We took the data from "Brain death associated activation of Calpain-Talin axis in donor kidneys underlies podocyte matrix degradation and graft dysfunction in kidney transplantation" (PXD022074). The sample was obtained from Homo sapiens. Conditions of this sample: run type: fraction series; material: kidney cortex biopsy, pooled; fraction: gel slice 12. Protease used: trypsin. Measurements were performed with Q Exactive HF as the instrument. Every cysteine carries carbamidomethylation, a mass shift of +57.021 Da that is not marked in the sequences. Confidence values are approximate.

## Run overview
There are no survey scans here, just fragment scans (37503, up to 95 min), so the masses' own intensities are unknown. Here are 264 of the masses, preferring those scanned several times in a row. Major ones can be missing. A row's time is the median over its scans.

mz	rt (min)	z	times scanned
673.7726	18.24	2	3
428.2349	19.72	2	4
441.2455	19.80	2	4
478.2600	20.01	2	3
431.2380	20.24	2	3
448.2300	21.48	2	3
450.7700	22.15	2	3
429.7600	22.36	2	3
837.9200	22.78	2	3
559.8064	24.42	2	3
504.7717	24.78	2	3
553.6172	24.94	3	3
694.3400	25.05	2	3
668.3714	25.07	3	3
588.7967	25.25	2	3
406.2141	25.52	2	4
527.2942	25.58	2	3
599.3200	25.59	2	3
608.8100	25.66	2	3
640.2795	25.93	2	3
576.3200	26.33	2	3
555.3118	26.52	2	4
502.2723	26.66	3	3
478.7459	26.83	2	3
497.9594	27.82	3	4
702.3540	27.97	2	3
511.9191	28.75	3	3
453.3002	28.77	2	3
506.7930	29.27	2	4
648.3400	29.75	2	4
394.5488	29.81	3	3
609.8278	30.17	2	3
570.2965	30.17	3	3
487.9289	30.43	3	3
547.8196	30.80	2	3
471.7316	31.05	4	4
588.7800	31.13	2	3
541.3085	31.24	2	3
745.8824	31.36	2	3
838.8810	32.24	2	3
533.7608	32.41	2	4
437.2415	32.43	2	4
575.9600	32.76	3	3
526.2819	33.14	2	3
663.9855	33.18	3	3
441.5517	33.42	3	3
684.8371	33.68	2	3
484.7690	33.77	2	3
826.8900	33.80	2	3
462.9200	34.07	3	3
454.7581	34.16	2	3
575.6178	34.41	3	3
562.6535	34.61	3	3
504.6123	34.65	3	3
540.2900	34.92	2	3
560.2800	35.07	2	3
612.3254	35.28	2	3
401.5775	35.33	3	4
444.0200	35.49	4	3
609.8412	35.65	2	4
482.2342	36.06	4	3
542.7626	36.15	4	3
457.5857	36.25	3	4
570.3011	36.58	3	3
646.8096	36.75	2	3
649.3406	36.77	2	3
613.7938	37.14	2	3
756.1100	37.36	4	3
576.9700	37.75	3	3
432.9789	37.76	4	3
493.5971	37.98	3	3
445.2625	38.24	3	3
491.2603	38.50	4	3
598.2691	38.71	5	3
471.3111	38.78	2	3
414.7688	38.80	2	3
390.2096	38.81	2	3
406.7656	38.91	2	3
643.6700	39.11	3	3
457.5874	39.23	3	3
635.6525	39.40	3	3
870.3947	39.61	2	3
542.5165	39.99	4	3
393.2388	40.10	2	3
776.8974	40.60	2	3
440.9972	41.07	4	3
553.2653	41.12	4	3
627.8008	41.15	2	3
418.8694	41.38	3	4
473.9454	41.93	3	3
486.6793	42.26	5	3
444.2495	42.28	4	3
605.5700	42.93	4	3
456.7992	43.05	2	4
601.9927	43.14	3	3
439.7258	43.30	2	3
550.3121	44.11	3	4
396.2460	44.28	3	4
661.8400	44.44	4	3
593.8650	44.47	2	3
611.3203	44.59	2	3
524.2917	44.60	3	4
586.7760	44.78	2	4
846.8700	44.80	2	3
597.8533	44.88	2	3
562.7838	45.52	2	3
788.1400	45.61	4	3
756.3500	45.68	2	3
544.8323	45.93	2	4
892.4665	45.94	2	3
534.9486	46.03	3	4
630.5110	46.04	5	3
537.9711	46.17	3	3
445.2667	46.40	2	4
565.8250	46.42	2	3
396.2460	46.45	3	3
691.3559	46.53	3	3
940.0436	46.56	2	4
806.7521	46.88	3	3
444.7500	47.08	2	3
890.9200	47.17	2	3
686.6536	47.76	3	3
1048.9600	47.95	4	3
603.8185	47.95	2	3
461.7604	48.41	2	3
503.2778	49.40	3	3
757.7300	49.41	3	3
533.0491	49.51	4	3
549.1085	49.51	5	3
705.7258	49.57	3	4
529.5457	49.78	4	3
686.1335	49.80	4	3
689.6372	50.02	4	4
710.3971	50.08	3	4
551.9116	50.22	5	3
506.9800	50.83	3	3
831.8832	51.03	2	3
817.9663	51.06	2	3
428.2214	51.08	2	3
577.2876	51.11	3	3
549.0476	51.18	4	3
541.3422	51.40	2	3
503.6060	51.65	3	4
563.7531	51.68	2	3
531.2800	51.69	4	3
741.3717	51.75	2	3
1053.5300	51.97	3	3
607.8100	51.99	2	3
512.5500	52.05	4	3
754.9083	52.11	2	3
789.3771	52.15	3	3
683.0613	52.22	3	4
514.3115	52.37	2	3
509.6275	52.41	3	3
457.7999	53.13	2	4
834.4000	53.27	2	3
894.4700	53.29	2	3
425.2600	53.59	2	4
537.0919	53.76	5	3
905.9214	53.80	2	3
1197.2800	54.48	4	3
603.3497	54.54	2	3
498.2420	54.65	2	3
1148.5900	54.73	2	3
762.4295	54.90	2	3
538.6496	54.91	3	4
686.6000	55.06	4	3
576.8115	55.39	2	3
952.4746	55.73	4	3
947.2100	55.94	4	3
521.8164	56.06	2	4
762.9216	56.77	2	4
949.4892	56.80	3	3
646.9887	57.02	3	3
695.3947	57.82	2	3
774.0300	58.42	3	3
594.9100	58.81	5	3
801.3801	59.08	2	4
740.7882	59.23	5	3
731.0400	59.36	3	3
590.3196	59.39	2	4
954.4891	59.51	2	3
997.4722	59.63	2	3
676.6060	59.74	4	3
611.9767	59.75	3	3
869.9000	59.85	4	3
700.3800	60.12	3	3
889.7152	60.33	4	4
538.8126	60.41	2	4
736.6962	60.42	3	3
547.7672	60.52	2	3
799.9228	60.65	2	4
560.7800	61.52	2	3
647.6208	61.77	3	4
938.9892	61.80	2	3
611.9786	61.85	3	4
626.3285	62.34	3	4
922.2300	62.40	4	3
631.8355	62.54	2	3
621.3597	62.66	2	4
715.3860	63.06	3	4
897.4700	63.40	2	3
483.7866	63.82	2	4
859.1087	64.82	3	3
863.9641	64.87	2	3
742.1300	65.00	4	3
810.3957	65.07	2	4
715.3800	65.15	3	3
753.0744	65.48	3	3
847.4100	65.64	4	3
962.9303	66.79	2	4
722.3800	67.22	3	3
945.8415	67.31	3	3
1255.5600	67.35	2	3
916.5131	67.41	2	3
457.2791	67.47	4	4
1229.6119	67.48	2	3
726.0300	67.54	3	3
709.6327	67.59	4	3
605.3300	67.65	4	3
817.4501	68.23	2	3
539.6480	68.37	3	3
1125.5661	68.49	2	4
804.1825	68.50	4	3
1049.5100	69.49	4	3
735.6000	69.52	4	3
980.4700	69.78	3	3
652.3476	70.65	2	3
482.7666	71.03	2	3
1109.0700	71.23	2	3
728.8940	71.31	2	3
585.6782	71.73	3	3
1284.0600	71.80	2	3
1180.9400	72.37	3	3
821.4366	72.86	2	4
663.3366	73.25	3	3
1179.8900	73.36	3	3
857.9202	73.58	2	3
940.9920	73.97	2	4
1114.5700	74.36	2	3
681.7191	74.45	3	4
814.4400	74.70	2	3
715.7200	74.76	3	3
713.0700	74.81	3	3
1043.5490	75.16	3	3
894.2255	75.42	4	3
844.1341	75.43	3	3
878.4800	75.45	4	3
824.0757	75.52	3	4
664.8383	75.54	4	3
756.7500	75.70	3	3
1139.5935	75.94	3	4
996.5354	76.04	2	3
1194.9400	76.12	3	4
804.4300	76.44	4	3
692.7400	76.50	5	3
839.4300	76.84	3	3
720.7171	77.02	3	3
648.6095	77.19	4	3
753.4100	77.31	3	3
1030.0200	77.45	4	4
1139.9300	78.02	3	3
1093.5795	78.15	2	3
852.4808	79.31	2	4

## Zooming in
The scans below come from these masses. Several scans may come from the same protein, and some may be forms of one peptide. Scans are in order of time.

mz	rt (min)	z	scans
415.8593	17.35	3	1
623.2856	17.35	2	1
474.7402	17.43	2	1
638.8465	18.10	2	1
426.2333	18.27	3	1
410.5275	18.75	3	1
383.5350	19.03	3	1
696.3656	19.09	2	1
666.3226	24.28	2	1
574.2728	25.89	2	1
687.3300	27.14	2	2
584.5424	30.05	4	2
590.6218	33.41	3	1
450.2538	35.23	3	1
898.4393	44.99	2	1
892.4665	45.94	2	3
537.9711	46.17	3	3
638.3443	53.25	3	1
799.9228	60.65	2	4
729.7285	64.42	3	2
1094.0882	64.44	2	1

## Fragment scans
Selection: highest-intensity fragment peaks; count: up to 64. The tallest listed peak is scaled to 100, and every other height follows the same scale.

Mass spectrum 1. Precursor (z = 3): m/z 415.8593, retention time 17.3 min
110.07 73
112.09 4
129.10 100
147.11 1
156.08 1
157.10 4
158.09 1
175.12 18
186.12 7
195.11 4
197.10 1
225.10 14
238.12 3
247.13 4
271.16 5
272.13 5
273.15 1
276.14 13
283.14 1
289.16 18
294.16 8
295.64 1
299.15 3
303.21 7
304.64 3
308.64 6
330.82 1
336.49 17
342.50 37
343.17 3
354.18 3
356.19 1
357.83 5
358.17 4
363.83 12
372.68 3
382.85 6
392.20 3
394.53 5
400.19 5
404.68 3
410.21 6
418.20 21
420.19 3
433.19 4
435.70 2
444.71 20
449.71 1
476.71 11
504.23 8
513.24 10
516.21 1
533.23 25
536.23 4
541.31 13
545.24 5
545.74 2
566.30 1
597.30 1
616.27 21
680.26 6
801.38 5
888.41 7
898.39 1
Annotation: 175.12 y1 +R; 289.16 y2 +N; 418.20 y3 +E; 533.23 y4 +D; 680.26 y5 +M[Oxidation]; 404.68 y6++ +K; 433.19 y7++ +G; 476.71 y8++ +S; 545.24 y9++ +H; 363.83 y9+++; 157.10 b2 +GV; 294.16 b3 +H; 566.30 b6 +SGK; 536.23 b10++; 158.09 y1-NH3; 272.13 y2-NH3; 400.19 y3-H2O; 516.21 y4-NH3; 616.27 y5-CH4SO; 372.68 y6-CH4SO++; 801.38 y7-CH4SO; 888.41 y8-CH4SO; 444.71 y8-CH4SO++; 513.24 y9-CH4SO++; 276.14 b3-H2O; 420.19 b5-H2O; 129.10 a2; 394.53 parent-CH4SO+++; 186.12 GK internal; 197.10 HS-CO internal; 225.10 HS internal; 273.15 SGK internal; 410.21 HSGK internal; 110.07 immonium H; 112.09 immonium R-NH3
Top hit: GVHSGKM[Oxidation]DENR
P(correct): 99%
Close rivals: none found
Protein: Dihydropyrimidinase (DPYS, Q14117)

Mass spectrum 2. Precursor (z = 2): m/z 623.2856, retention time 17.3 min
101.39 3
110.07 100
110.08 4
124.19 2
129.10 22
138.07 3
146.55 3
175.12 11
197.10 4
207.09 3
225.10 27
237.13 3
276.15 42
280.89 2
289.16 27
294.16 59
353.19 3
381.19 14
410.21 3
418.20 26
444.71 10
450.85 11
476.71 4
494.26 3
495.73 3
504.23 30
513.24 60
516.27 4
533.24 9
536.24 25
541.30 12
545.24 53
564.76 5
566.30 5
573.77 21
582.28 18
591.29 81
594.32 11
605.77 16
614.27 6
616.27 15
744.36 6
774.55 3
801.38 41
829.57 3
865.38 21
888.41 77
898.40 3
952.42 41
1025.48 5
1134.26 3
The same neutral mass as scan 1, at another charge and at about the same time. Shared peaks include scan 1's b6, b10++, y1, y2, y3, y4, y8++ and y9++.
Annotation: 175.12 y1 +R; 289.16 y2 +N; 418.20 y3 +E; 533.24 y4 +D; 865.38 y7 +GKM[Oxidation]; 952.42 y8 +S; 476.71 y8++; 545.24 y9++ +H; 294.16 b3 +GVH; 381.19 b4 +S; 566.30 b6 +GK; 536.24 b10++; 616.27 y5-CH4SO; 744.36 y6-CH4SO; 801.38 y7-CH4SO; 888.41 y8-CH4SO; 444.71 y8-CH4SO++; 1025.48 y9-CH4SO; 513.24 y9-CH4SO++; 276.15 b3-H2O; 129.10 a2; 353.19 a4; 591.29 parent-CH4SO++; 614.27 parent-H2O++; 197.10 HS-CO internal; 207.09 HS-H2O internal; 225.10 HS internal; 237.13 VH internal; 410.21 HSGK internal; 110.07 immonium H
Top hit: GVHSGKM[Oxidation]DENR
P(correct): 99%
Close rivals: none found
Protein: Dihydropyrimidinase (DPYS, Q14117)

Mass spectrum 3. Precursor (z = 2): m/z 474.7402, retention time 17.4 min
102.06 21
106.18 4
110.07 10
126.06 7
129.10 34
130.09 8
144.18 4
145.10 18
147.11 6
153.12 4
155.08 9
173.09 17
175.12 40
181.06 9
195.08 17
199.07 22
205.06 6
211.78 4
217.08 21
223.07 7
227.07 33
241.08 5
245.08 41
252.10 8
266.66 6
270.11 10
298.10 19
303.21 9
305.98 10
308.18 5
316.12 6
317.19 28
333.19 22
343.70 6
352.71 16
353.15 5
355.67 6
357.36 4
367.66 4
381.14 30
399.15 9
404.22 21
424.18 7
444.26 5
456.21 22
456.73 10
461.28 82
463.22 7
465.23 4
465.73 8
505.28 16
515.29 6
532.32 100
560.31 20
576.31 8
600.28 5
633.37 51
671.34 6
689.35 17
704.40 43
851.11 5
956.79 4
Annotation: 147.11 y1 +K; 303.21 y2 +R; 461.28 y4 +GT; 532.32 y5 +A; 266.66 y5++; 633.37 y6 +T; 317.19 y6++; 704.40 y7 +A; 352.71 y7++; 245.08 b2 +ED; 316.12 b3 +A; 129.10 y1-H2O; 130.09 y1-NH3; 444.26 y4-NH3; 515.29 y5-NH3; 308.18 y6-H2O++; 343.70 y7-H2O++; 227.07 b2-H2O; 298.10 b3-H2O; 399.15 b4-H2O; 102.06 a1; 217.08 a2; 465.73 parent-H2O++; 145.10 AT-CO internal; 155.08 AT-H2O internal; 173.09 AT internal
Top hit: EDATAGTRK
P(correct): 99%
Close rivals: none found
Protein: Dihydropyrimidinase (DPYS, Q14117)

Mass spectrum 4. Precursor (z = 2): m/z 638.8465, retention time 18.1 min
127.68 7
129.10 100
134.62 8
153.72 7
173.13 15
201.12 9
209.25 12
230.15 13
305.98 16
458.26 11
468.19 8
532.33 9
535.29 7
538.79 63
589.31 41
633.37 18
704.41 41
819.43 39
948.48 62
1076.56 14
Relative to scan 3, the neutral mass is about 328.21 Da heavier. Shared peaks include scan 3's y5, y6 and y7.
Annotation: 532.33 y5; 633.37 y6 +T; 704.41 y7 +A; 819.43 y8 +D; 948.48 y9 +E; 1076.56 y10 +K; 538.79 y10++; 589.31 y11++ +T; 201.12 b2 +VT; 458.26 b4 +KE; 129.10 y1-H2O; 173.13 a2; 230.15 TK internal
Top hit: VTKEDATAGTRK
P(correct): 99%
Close rivals: none found
Protein: Dihydropyrimidinase (DPYS, Q14117)

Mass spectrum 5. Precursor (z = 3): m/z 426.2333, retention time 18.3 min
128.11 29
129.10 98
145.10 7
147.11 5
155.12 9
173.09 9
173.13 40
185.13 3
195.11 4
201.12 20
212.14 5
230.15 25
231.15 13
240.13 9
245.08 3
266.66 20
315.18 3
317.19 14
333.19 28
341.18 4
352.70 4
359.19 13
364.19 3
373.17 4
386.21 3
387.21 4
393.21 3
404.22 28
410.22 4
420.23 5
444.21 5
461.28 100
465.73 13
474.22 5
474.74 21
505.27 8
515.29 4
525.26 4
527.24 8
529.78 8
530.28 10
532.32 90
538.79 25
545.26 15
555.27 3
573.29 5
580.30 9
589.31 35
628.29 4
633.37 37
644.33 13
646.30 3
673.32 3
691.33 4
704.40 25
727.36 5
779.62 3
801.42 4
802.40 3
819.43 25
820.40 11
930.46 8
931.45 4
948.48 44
Same neutral mass as scan 4, at another charge and at about the same time. Shared peaks include that scan's b2, y5, y6, y7, y8, y9, y10++ and y11++.
Annotation: 147.11 y1 +K; 461.28 y4 +GTR; 231.15 y4++; 532.32 y5 +A; 266.66 y5++; 633.37 y6 +T; 317.19 y6++; 704.40 y7 +A; 352.70 y7++; 819.43 y8 +D; 410.22 y8++; 948.48 y9 +E; 474.74 y9++; 538.79 y10++ +K; 589.31 y11++ +T; 393.21 y11+++; 201.12 b2 +VT; 573.29 b5 +KED; 644.33 b6 +A; 129.10 y1-H2O; 515.29 y5-NH3; 801.42 y8-H2O; 802.40 y8-NH3; 930.46 y9-H2O; 931.45 y9-NH3; 465.73 y9-H2O++; 529.78 y10-H2O++; 530.28 y10-NH3++; 580.30 y11-H2O++; 555.27 b5-H2O; 727.36 b7-H2O; 364.19 b7-H2O++; 173.13 a2; 420.23 parent-H2O+++; 145.10 AT-CO internal; 173.09 AT internal; 212.14 TK-H2O internal; 230.15 TK internal; 245.08 ED internal; 315.18 GTR internal; 341.18 TKE-H2O internal; 359.19 TKE internal; 373.17 KED internal; 444.21 KEDA internal; 474.22 TKED internal
Top hit: VTKEDATAGTRK
P(correct): 99%
Close rivals: none found
Protein: Dihydropyrimidinase (DPYS, Q14117)

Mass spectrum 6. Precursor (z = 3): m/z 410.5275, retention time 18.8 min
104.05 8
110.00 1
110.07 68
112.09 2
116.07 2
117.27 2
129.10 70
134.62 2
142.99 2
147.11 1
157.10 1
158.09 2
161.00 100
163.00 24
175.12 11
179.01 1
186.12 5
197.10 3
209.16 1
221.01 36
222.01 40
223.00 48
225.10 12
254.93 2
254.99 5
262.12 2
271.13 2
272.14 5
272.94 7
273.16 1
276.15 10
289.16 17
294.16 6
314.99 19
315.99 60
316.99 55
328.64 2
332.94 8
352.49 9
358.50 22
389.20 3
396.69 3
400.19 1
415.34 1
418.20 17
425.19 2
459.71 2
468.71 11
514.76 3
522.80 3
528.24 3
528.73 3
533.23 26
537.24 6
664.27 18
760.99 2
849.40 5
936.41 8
Against scan 1, this peptide measures about 16.00 Da lighter. The peaks in common include scan 1's b2, b3, y1, y2, y3 and y4. Shifted by that mass, divided by the ion's charge: that scan's b10++ to 528.24, y5 to 664.27, y6++ to 396.69, y7++ to 425.19, y8++ to 468.71.
Annotation: 175.12 y1 +R; 289.16 y2 +N; 418.20 y3 +E; 533.23 y4 +D; 664.27 y5 +M; 396.69 y6++ +K; 849.40 y7 +G; 425.19 y7++; 936.41 y8 +S; 468.71 y8++; 537.24 y9++ +H; 358.50 y9+++; 157.10 b2 +GV; 294.16 b3 +H; 528.24 b10++; 158.09 y1-NH3; 272.14 y2-NH3; 400.19 y3-H2O; 459.71 y8-H2O++; 528.73 y9-NH3++; 276.15 b3-H2O; 129.10 a2; 273.16 SGK internal; 104.05 immonium M; 110.07 immonium H; 112.09 immonium R-NH3
Top hit: GVHSGKMDENR
P(correct): 99%
Close rivals: none found
Protein: Dihydropyrimidinase (DPYS, Q14117)

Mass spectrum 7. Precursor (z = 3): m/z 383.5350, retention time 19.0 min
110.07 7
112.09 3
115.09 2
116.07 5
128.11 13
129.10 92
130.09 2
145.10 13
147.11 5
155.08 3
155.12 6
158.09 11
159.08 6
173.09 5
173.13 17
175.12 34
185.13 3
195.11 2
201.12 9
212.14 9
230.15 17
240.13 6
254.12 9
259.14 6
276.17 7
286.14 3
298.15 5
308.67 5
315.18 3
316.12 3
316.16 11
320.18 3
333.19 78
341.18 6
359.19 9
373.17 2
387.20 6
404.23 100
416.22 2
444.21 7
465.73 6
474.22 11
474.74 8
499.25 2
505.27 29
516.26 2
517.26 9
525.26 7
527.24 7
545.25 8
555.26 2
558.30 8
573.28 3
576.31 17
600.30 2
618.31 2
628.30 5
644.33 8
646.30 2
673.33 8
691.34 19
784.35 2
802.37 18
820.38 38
Relative to scan 5, the neutral mass is about 128.09 Da lighter. The peaks in common include scan 5's b2, b5 and b6. Shifted by that mass: scan 5's y4 to 333.19 (y3 here), y5 to 404.23 (y4 here), y6 to 505.27 (y5 here), y7 to 576.31 (y6 here), y8 to 691.34 (y7 here).
Annotation: 175.12 y1 +R; 276.17 y2 +T; 333.19 y3 +G; 404.23 y4 +A; 505.27 y5 +T; 576.31 y6 +A; 691.34 y7 +D; 820.38 y8 +E; 474.74 y9++ +K; 525.26 y10++ +T; 201.12 b2 +VT; 573.28 b5 +KED; 644.33 b6 +A; 158.09 y1-NH3; 259.14 y2-NH3; 315.18 y3-H2O; 316.16 y3-NH3; 387.20 y4-NH3; 558.30 y6-H2O; 673.33 y7-H2O; 802.37 y8-H2O; 465.73 y9-H2O++; 516.26 y10-H2O++; 173.13 a2; 145.10 AT-CO internal; 155.08 AT-H2O internal; 159.08 GT internal; 173.09 AT internal; 212.14 TK-H2O internal; 230.15 TK internal; 316.12 EDA internal; 341.18 TKE-H2O internal; 359.19 TKE internal; 373.17 KED internal; 444.21 KEDA internal; 474.22 TKED internal; 112.09 immonium R-NH3
Top hit: VTKEDATAGTR
P(correct): 99%
Close rivals: none found
Protein: Dihydropyrimidinase (DPYS, Q14117)

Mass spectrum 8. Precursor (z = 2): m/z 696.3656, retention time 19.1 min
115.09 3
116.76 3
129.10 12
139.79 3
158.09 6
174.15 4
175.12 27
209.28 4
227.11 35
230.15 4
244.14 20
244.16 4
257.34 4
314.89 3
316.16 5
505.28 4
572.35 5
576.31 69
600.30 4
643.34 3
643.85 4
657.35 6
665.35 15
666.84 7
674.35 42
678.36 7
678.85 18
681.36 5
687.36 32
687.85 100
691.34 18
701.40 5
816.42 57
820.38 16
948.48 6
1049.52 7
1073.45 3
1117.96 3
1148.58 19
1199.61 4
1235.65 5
Against scan 7, the neutral mass is about 243.13 Da heavier. Shared peaks include scan 7's y1, y5, y6, y7 and y8. Moved by the same mass: scan 7's b5 to 816.42 (b7 here).
Annotation: 175.12 y1 +R; 505.28 y5; 576.31 y6 +A; 691.34 y7 +D; 820.38 y8 +E; 948.48 y9 +K; 1049.52 y10 +T; 1148.58 y11 +V; 244.14 b2 +SR; 572.35 b5 +VTK; 701.40 b6 +E; 816.42 b7 +D; 158.09 y1-NH3; 316.16 y3-NH3; 643.85 y12-H2O++; 227.11 b2-NH3; 1199.61 b12-H2O; 600.30 b12-H2O++; 687.36 parent-H2O++; 687.85 parent-NH3++; 230.15 TK internal
Top hit: SRVTKEDATAGTR
P(correct): 99%
Close rivals: none found
Protein: Dihydropyrimidinase (DPYS, Q14117)

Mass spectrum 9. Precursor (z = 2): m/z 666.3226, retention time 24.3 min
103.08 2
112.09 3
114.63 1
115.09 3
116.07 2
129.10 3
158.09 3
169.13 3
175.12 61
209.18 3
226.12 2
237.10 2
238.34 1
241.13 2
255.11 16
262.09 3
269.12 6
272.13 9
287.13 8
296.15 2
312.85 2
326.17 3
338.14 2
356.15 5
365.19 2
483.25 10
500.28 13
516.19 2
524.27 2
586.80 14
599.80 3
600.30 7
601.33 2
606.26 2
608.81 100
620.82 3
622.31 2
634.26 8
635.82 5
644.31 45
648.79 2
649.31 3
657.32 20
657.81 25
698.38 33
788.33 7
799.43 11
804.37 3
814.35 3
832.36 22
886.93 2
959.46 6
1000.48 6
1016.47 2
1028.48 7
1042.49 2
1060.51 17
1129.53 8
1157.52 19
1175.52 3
Annotation: 175.12 y1 +R; 500.28 y4 +PVE; 601.33 y5 +T; 698.38 y6 +P; 799.43 y7 +T; 959.46 y8 +C; 1060.51 y9 +T; 608.81 y10++ +R; 272.13 b2 +DR; 634.26 b5 +TCT; 832.36 b7 +PT; 1028.48 b9 +PV; 1157.52 b10 +E; 158.09 y1-NH3; 287.13 y2-NH3; 483.25 y4-NH3; 1042.49 y9-H2O; 599.80 y10-H2O++; 600.30 y10-NH3++; 255.11 b2-NH3; 356.15 b3-NH3; 516.19 b4-NH3; 814.35 b7-H2O; 804.37 a7; 1129.53 a10; 657.32 parent-H2O++; 657.81 parent-NH3++; 262.09 TC internal; 326.17 PVE internal; 524.27 PTPVE internal; 112.09 immonium R-NH3
Top hit: DRTCTPTPVER
P(correct): 99%
Close rivals: none found
Protein: Dihydropyrimidinase (DPYS, Q14117)

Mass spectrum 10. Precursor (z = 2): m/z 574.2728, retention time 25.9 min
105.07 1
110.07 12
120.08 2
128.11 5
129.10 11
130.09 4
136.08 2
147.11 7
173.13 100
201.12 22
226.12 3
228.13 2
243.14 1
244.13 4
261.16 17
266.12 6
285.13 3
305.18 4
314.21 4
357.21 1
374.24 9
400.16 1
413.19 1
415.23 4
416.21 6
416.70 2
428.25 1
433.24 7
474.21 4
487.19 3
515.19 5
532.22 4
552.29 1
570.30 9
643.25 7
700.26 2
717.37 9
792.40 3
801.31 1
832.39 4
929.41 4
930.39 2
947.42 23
Annotation: 147.11 y1 +K; 305.18 y3 +GT; 433.24 y4 +Q; 570.30 y5 +H; 717.37 y6 +F; 832.39 y7 +D; 416.70 y7++; 947.42 y8 +D; 474.21 y8++; 201.12 b2 +SI; 129.10 y1-H2O; 130.09 y1-NH3; 415.23 y4-H2O; 416.21 y4-NH3; 552.29 y5-H2O; 929.41 y8-H2O; 930.39 y8-NH3; 173.13 a2; 266.12 HQ internal; 285.13 FH internal; 400.16 DFH internal; 413.19 FHQ internal; 515.19 DDFH internal; 110.07 immonium H; 120.08 immonium F
Top hit: SIDDFHQGTK
P(correct): 99%
Close rivals: none found
Protein: Dihydropyrimidinase (DPYS, Q14117)

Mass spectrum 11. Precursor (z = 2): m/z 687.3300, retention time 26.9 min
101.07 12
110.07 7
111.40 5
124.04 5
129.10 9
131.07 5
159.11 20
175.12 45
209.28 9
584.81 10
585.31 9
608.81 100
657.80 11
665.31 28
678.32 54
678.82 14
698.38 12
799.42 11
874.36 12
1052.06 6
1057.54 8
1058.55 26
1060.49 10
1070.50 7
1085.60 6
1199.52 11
Relative to scan 9, the neutral mass is about 42.01 Da heavier. The peaks in common include scan 9's y1, y6, y7, y9 and y10++. Moved by the same mass: that scan's b7 to 874.36, b9 to 1070.50, b10 to 1199.52.
Annotation: 175.12 y1 +R; 698.38 y6; 799.42 y7 +T; 1060.49 y9 +TC; 608.81 y10++ +R; 874.36 b7; 1070.50 b9 +PV; 1199.52 b10 +E; 678.32 parent-H2O++; 678.82 parent-NH3++
Top hit: [Acetyl]-DRTCTPTPVER
P(correct): 80%
Close rivals: none of these (20%)
Protein: Dihydropyrimidinase (DPYS, Q14117), if the peptide is right

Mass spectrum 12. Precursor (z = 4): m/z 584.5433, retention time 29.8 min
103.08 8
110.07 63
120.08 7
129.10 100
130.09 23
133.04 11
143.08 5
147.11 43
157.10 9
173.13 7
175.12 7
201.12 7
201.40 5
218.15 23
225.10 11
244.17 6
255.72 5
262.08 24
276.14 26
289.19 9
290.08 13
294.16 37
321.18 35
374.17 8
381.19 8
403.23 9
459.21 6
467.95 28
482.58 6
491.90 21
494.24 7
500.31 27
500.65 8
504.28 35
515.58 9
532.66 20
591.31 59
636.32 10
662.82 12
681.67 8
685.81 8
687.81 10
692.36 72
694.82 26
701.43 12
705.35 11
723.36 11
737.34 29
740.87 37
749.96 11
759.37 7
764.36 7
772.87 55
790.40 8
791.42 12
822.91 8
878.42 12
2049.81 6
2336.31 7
Annotation: 147.11 y1 +K; 218.15 y2 +A; 289.19 y3 +A; 403.23 y4 +N; 504.28 y5 +T; 591.31 y6 +S; 692.36 y7 +T; 791.42 y8 +V; 157.10 b2 +GV; 294.16 b3 +H; 381.19 b4 +S; 687.81 b12++; 737.34 b13++ +V; 491.90 b13+++; 772.87 b14++ +A; 515.58 b14+++; 130.09 y1-NH3; 201.12 y2-NH3; 276.14 b3-H2O; 764.36 b14-NH3++; 129.10 a2; 143.08 AA internal; 225.10 HS internal; 374.17 STNA internal; 110.07 immonium H; 120.08 immonium F
Top hit: GVHSGKM[Oxidation]DENRFVAVTSTNAAK
P(correct): 99%
Close rivals: none found
Protein: Dihydropyrimidinase (DPYS, Q14117)

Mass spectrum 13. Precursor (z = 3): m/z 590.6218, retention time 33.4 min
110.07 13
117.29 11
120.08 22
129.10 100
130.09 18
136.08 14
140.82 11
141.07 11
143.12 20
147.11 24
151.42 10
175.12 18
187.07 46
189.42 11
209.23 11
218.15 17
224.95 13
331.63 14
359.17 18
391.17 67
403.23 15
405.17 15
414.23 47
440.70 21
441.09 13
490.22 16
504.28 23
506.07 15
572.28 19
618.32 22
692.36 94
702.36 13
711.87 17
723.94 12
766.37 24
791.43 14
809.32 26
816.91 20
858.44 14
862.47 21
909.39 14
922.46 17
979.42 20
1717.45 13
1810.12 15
Relative to scan 12, this peptide measures about 565.30 Da lighter. The peaks in common include that scan's y1, y2, y4, y5, y7 and y8. Moved by the same mass, divided by the ion's charge: that scan's b12++ to 405.17 (b6++ here), b14++ to 490.22 (b8++ here).
Annotation: 147.11 y1 +K; 218.15 y2 +A; 403.23 y4 +NA; 504.28 y5 +T; 692.36 y7 +TS; 791.43 y8 +V; 862.47 y9 +A; 331.63 b5++; 809.32 b6 +F; 405.17 b6++; 979.42 b8 +VA; 490.22 b8++; 129.10 y1-H2O; 130.09 y1-NH3; 120.08 immonium F
Top hit: M[Oxidation]DENRFVAVTSTNAAK
P(correct): 99%
Close rivals: none found
Protein: Dihydropyrimidinase (DPYS, Q14117)

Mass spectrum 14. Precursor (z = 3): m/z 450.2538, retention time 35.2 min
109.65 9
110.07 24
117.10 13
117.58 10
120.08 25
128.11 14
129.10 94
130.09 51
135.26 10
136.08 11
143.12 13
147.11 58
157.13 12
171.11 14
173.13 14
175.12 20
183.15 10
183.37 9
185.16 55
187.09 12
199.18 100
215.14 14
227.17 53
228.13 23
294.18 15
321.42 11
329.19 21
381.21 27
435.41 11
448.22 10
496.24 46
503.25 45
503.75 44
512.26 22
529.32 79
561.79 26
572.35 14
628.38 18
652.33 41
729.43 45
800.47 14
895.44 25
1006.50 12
Annotation: 147.11 y1 +K; 294.18 y2 +F; 381.21 y3 +S; 496.24 y4 +N[Deamidated]; 652.33 y6 +GV; 895.44 y8 +DK; 512.26 y9++ +Q; 561.79 y10++ +V; 227.17 b2 +IL; 129.10 y1-H2O; 130.09 y1-NH3; 503.25 y9-H2O++; 503.75 y9-NH3++; 199.18 a2; 228.13 VQ internal; 120.08 immonium F
Top hit: ILVQDKGVN[Deamidated]SFK
P(correct): 99%
Close rivals: none found
Protein: Dihydropyrimidinase (DPYS, Q14117)

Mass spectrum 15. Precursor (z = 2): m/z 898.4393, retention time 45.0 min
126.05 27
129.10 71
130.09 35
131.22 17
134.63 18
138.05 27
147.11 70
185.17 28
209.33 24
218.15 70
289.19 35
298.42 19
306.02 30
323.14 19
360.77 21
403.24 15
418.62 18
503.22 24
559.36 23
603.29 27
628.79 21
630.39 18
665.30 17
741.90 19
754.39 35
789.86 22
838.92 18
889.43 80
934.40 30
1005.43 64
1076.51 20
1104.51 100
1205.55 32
Against scan 13, this peptide measures about 26.02 Da heavier. Recurring here: scan 13's y1, y2 and y4. Shifted by that mass, divided by the ion's charge: scan 13's b8 to 1005.43, b8++ to 503.22.
Annotation: 147.11 y1 +K; 218.15 y2 +A; 289.19 y3 +A; 403.24 y4 +N; 754.39 y14++; 934.40 b7; 1005.43 b8 +A; 503.22 b8++; 1104.51 b9 +V; 1205.55 b10 +T; 603.29 b10++; 789.86 b14++; 129.10 y1-H2O; 130.09 y1-NH3; 1076.51 a9; 889.43 parent-H2O++
Top hit: [Delta:H(2)C(2)]-M[Oxidation]DENRFVAVTSTNAAK
P(correct): 85%
Close rivals: none of these (15%)
Protein: Dihydropyrimidinase (DPYS, Q14117)

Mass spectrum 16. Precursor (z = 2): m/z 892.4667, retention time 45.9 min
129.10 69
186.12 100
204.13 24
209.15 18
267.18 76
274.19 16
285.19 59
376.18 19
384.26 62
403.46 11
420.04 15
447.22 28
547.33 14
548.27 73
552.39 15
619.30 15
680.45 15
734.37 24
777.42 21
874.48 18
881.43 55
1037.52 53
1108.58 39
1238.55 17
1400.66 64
Annotation: 204.13 y2 +GK; 376.18 y4 +GD; 447.22 y5 +A; 548.27 y6 +T; 734.37 y8 +SV; 881.43 y9 +F; 1037.52 y11 +GV; 1108.58 y12 +A; 619.30 y13++ +E; 1400.66 y14 +Y; 186.12 b2 +GK; 285.19 b3 +V; 384.26 b4 +V; 547.33 b5 +Y; 129.10 y1-H2O; 267.18 b3-H2O
Top hit: GKVVYEAGVFSVTAGDGK
P(correct): 99%
Close rivals: none found
Protein: Dihydropyrimidinase (DPYS, Q14117)

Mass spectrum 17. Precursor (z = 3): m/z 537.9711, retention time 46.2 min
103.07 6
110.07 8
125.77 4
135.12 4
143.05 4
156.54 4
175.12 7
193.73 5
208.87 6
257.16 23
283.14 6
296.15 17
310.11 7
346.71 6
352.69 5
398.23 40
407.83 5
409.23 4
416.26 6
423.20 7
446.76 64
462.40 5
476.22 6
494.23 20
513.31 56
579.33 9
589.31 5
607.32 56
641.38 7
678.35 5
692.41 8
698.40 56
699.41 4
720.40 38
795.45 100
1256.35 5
Annotation: 175.12 y1 +R; 416.26 y4 +AGL; 513.31 y5 +P; 257.16 y5++; 641.38 y7 +GA; 698.40 y8 +G; 795.45 y9 +P; 398.23 y9++; 446.76 y10++ +P; 494.23 b5; 607.32 b6 +L; 720.40 b7 +L; 409.23 b8++ +P; 476.22 b5-H2O; 589.31 b6-H2O; 579.33 a6; 692.41 a7; 283.14 PGGA internal; 310.11 GHD internal; 423.20 LGHD internal; 110.07 immonium H
Top hit: ALGHDLLPPGGAPAGLR
P(correct): 99%
Close rivals: none found
Protein: Dihydropyrimidinase (DPYS, Q14117)

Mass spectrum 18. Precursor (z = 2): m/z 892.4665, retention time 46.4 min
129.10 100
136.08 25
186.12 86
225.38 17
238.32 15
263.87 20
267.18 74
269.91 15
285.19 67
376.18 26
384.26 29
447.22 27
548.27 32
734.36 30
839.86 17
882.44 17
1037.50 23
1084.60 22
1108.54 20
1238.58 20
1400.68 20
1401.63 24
The same precursor as scan 16 and at about the same time. Recurring here: scan 16's b2, b3, b4, y4, y5, y6, y8 and y14.
Annotation: 376.18 y4; 447.22 y5 +A; 548.27 y6 +T; 734.36 y8 +SV; 1108.54 y12; 1400.68 y14 +YE; 186.12 b2 +GK; 285.19 b3 +V; 384.26 b4 +V; 129.10 y1-H2O; 267.18 b3-H2O; 136.08 immonium Y
Top hit: GKVVYEAGVFSVTAGDGK
P(correct): 90%
Close rivals: none found
Protein: Dihydropyrimidinase (DPYS, Q14117)

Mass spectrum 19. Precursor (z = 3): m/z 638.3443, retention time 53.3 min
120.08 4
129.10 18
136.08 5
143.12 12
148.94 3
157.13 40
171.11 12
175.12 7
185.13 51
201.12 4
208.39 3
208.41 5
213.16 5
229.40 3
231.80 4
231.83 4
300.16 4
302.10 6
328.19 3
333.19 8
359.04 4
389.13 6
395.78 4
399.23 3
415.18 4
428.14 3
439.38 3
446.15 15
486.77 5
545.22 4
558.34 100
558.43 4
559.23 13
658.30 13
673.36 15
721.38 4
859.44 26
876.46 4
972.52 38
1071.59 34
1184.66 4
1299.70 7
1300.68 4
Annotation: 175.12 y1 +R; 333.19 y3 +GT; 558.34 y5 +PK; 673.36 y6 +D; 859.44 y7 +W; 972.52 y8 +I; 486.77 y8++; 1071.59 y9 +V; 1299.70 y11 +DI; 185.13 b2 +IA; 157.13 a2; 143.12 AV-CO internal; 171.11 AV internal; 213.16 IV internal; 300.16 ADI internal; 302.10 DAD internal; 328.19 DIV internal; 389.13 SDAD internal; 399.23 ADIV internal; 415.18 DADI internal
Top hit: IAVGSDADIVIWDPKGTR
P(correct): 99%
Close rivals: none found
Protein: Dihydropyrimidinase (DPYS, Q14117)

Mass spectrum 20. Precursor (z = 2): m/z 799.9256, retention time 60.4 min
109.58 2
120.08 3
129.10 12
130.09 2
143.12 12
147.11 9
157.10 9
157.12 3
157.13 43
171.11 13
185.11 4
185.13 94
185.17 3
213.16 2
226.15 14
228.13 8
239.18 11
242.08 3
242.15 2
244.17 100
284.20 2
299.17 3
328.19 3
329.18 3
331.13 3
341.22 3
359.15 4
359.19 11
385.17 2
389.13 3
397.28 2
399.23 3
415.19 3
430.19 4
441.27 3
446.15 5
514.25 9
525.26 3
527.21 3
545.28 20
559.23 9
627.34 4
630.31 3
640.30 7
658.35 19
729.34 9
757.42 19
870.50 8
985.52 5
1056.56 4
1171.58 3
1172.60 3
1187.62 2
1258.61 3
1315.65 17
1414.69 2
Relative to scan 19, the neutral mass is about 314.17 Da lighter. Shared peaks include that scan's b2. Moved by the same mass: scan 19's y5 to 244.17 (y2 here), y6 to 359.19 (y3 here), y7 to 545.28 (y4 here), y8 to 658.35 (y5 here), y9 to 757.42 (y6 here).
Annotation: 147.11 y1 +K; 244.17 y2 +P; 359.19 y3 +D; 545.28 y4 +W; 658.35 y5 +I; 757.42 y6 +V; 870.50 y7 +I; 985.52 y8 +D; 1056.56 y9 +A; 1171.58 y10 +D; 1258.61 y11 +S; 1315.65 y12 +G; 185.13 b2 +IA; 284.20 b3 +V; 341.22 b4 +G; 729.34 b8; 129.10 y1-H2O; 130.09 y1-NH3; 226.15 y2-H2O; 525.26 b6-H2O; 157.13 a2; 143.12 AV-CO internal; 157.10 VG internal; 171.11 AV internal; 185.17 IV-CO internal; 213.16 IV internal; 228.13 AVG internal; 328.19 DIV internal; 331.13 GSDA internal; 389.13 SDAD internal; 399.23 ADIV internal; 441.27 DIVI internal
Top hit: IAVGSDADIVIWDPK
P(correct): 99%
Close rivals: none found
Protein: Dihydropyrimidinase (DPYS, Q14117)

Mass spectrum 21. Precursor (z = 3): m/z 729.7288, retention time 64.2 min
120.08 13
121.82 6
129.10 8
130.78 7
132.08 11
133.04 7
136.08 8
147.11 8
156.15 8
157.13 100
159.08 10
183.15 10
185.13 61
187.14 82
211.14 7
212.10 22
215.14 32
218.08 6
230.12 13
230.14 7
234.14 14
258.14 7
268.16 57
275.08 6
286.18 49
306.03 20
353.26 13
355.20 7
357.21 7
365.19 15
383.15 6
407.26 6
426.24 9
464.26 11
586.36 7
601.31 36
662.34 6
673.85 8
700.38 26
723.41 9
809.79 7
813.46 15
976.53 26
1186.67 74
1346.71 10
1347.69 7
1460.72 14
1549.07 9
Annotation: 147.11 y1 +K; 234.14 y2 +S; 365.19 y3 +M; 464.26 y4 +V; 601.31 y5 +H; 700.38 y6 +V; 813.46 y7 +I; 976.53 y8 +Y; 1186.67 y10 +PL; 1346.71 y11 +C; 673.85 y11++; 1460.72 y12 +N; 185.13 b2 +AI; 286.18 b3 +T; 129.10 y1-H2O; 268.16 b3-H2O; 157.13 a2; 159.08 AS internal; 183.15 PL-CO internal; 187.14 IT-CO internal; 211.14 PL internal; 212.10 ASA-H2O internal; 215.14 IT internal; 230.12 ASA internal; 258.14 SAV internal; 275.08 NC internal; 133.04 immonium C(cam); 136.08 immonium Y
Top hit: AITIASAVNCPLYIVHVMSK
P(correct): 99%
Close rivals: none found
Protein: Dihydropyrimidinase (DPYS, Q14117)

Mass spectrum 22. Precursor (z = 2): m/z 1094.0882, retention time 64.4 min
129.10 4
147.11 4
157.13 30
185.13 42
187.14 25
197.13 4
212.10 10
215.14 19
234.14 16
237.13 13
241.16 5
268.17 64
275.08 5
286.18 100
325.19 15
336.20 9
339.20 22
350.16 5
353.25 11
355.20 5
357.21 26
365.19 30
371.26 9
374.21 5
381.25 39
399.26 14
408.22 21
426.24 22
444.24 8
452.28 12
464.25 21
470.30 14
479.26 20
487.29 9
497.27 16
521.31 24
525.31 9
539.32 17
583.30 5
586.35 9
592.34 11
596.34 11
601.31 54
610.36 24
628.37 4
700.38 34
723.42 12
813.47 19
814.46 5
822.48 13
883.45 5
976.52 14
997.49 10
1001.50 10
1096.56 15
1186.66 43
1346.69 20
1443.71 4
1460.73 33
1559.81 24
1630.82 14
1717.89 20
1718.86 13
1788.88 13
The same neutral mass as scan 21, in a different charge state and at about the same time. The peaks in common include that scan's y4, y5, y6, y7, y8, y10, y11 and y12.
Annotation: 147.11 y1 +K; 234.14 y2 +S; 365.19 y3 +M; 464.25 y4 +V; 601.31 y5 +H; 700.38 y6 +V; 813.47 y7 +I; 976.52 y8 +Y; 1186.66 y10 +PL; 1346.69 y11 +C; 1460.73 y12 +N; 1559.81 y13 +V; 1630.82 y14 +A; 1717.89 y15 +S; 185.13 b2 +AI; 286.18 b3 +T; 399.26 b4 +I; 470.30 b5 +A; 628.37 b7 +SA; 1001.50 b10 +VNC; 129.10 y1-H2O; 583.30 y5-H2O; 1443.71 y12-NH3; 268.17 b3-H2O; 381.25 b4-H2O; 452.28 b5-H2O; 539.32 b6-H2O; 610.36 b7-H2O; 157.13 a2; 371.26 a4; 187.14 IT-CO internal; 197.13 IT-H2O internal; 215.14 IT internal; 237.13 VH internal; 275.08 NC internal; 336.20 VHV internal; 374.21 PLY internal; 487.29 PLYI internal; 723.42 PLYIVH internal
Top hit: AITIASAVNCPLYIVHVMSK
P(correct): 99%
Close rivals: none found
Protein: Dihydropyrimidinase (DPYS, Q14117)

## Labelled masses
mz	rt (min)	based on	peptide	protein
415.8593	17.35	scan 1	GVHSGKM[Oxidation]DENR	DPYS
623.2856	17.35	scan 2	GVHSGKM[Oxidation]DENR	DPYS
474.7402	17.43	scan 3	EDATAGTRK	DPYS
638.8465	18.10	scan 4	VTKEDATAGTRK	DPYS
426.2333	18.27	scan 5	VTKEDATAGTRK	DPYS
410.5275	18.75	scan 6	GVHSGKMDENR	DPYS
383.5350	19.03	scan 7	VTKEDATAGTR	DPYS
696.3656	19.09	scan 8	SRVTKEDATAGTR	DPYS
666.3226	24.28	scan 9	DRTCTPTPVER	DPYS
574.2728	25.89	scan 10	SIDDFHQGTK	DPYS
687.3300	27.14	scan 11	[Acetyl]-DRTCTPTPVER (uncertain)	DPYS, if the peptide is right
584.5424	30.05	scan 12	GVHSGKM[Oxidation]DENRFVAVTSTNAAK	DPYS
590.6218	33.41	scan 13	M[Oxidation]DENRFVAVTSTNAAK	DPYS
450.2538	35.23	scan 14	ILVQDKGVN[Deamidated]SFK	DPYS
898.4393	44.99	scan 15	[Delta:H(2)C(2)]-M[Oxidation]DENRFVAVTSTNAAK	DPYS
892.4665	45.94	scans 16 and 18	GKVVYEAGVFSVTAGDGK	DPYS
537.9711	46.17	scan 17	ALGHDLLPPGGAPAGLR	DPYS
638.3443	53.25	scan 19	IAVGSDADIVIWDPKGTR	DPYS
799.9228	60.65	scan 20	IAVGSDADIVIWDPK	DPYS
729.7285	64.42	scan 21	AITIASAVNCPLYIVHVMSK	DPYS
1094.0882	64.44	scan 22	AITIASAVNCPLYIVHVMSK	DPYS

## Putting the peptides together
- Scans 1, 2, 3, 4, 5, 6, 7, 8, 9, 10, 12, 13, 14, 15, 16, 17, 18, 19, 20, 21 and 22: 15 peptides of Dihydropyrimidinase (DPYS, Q14117). These scans cover residues 34-50, 79-88, 148-159, 233-252, 363-384, 395-412, 444-461, 480-490 and 502-515 of its 519 residues. Scan 11 may belong here too.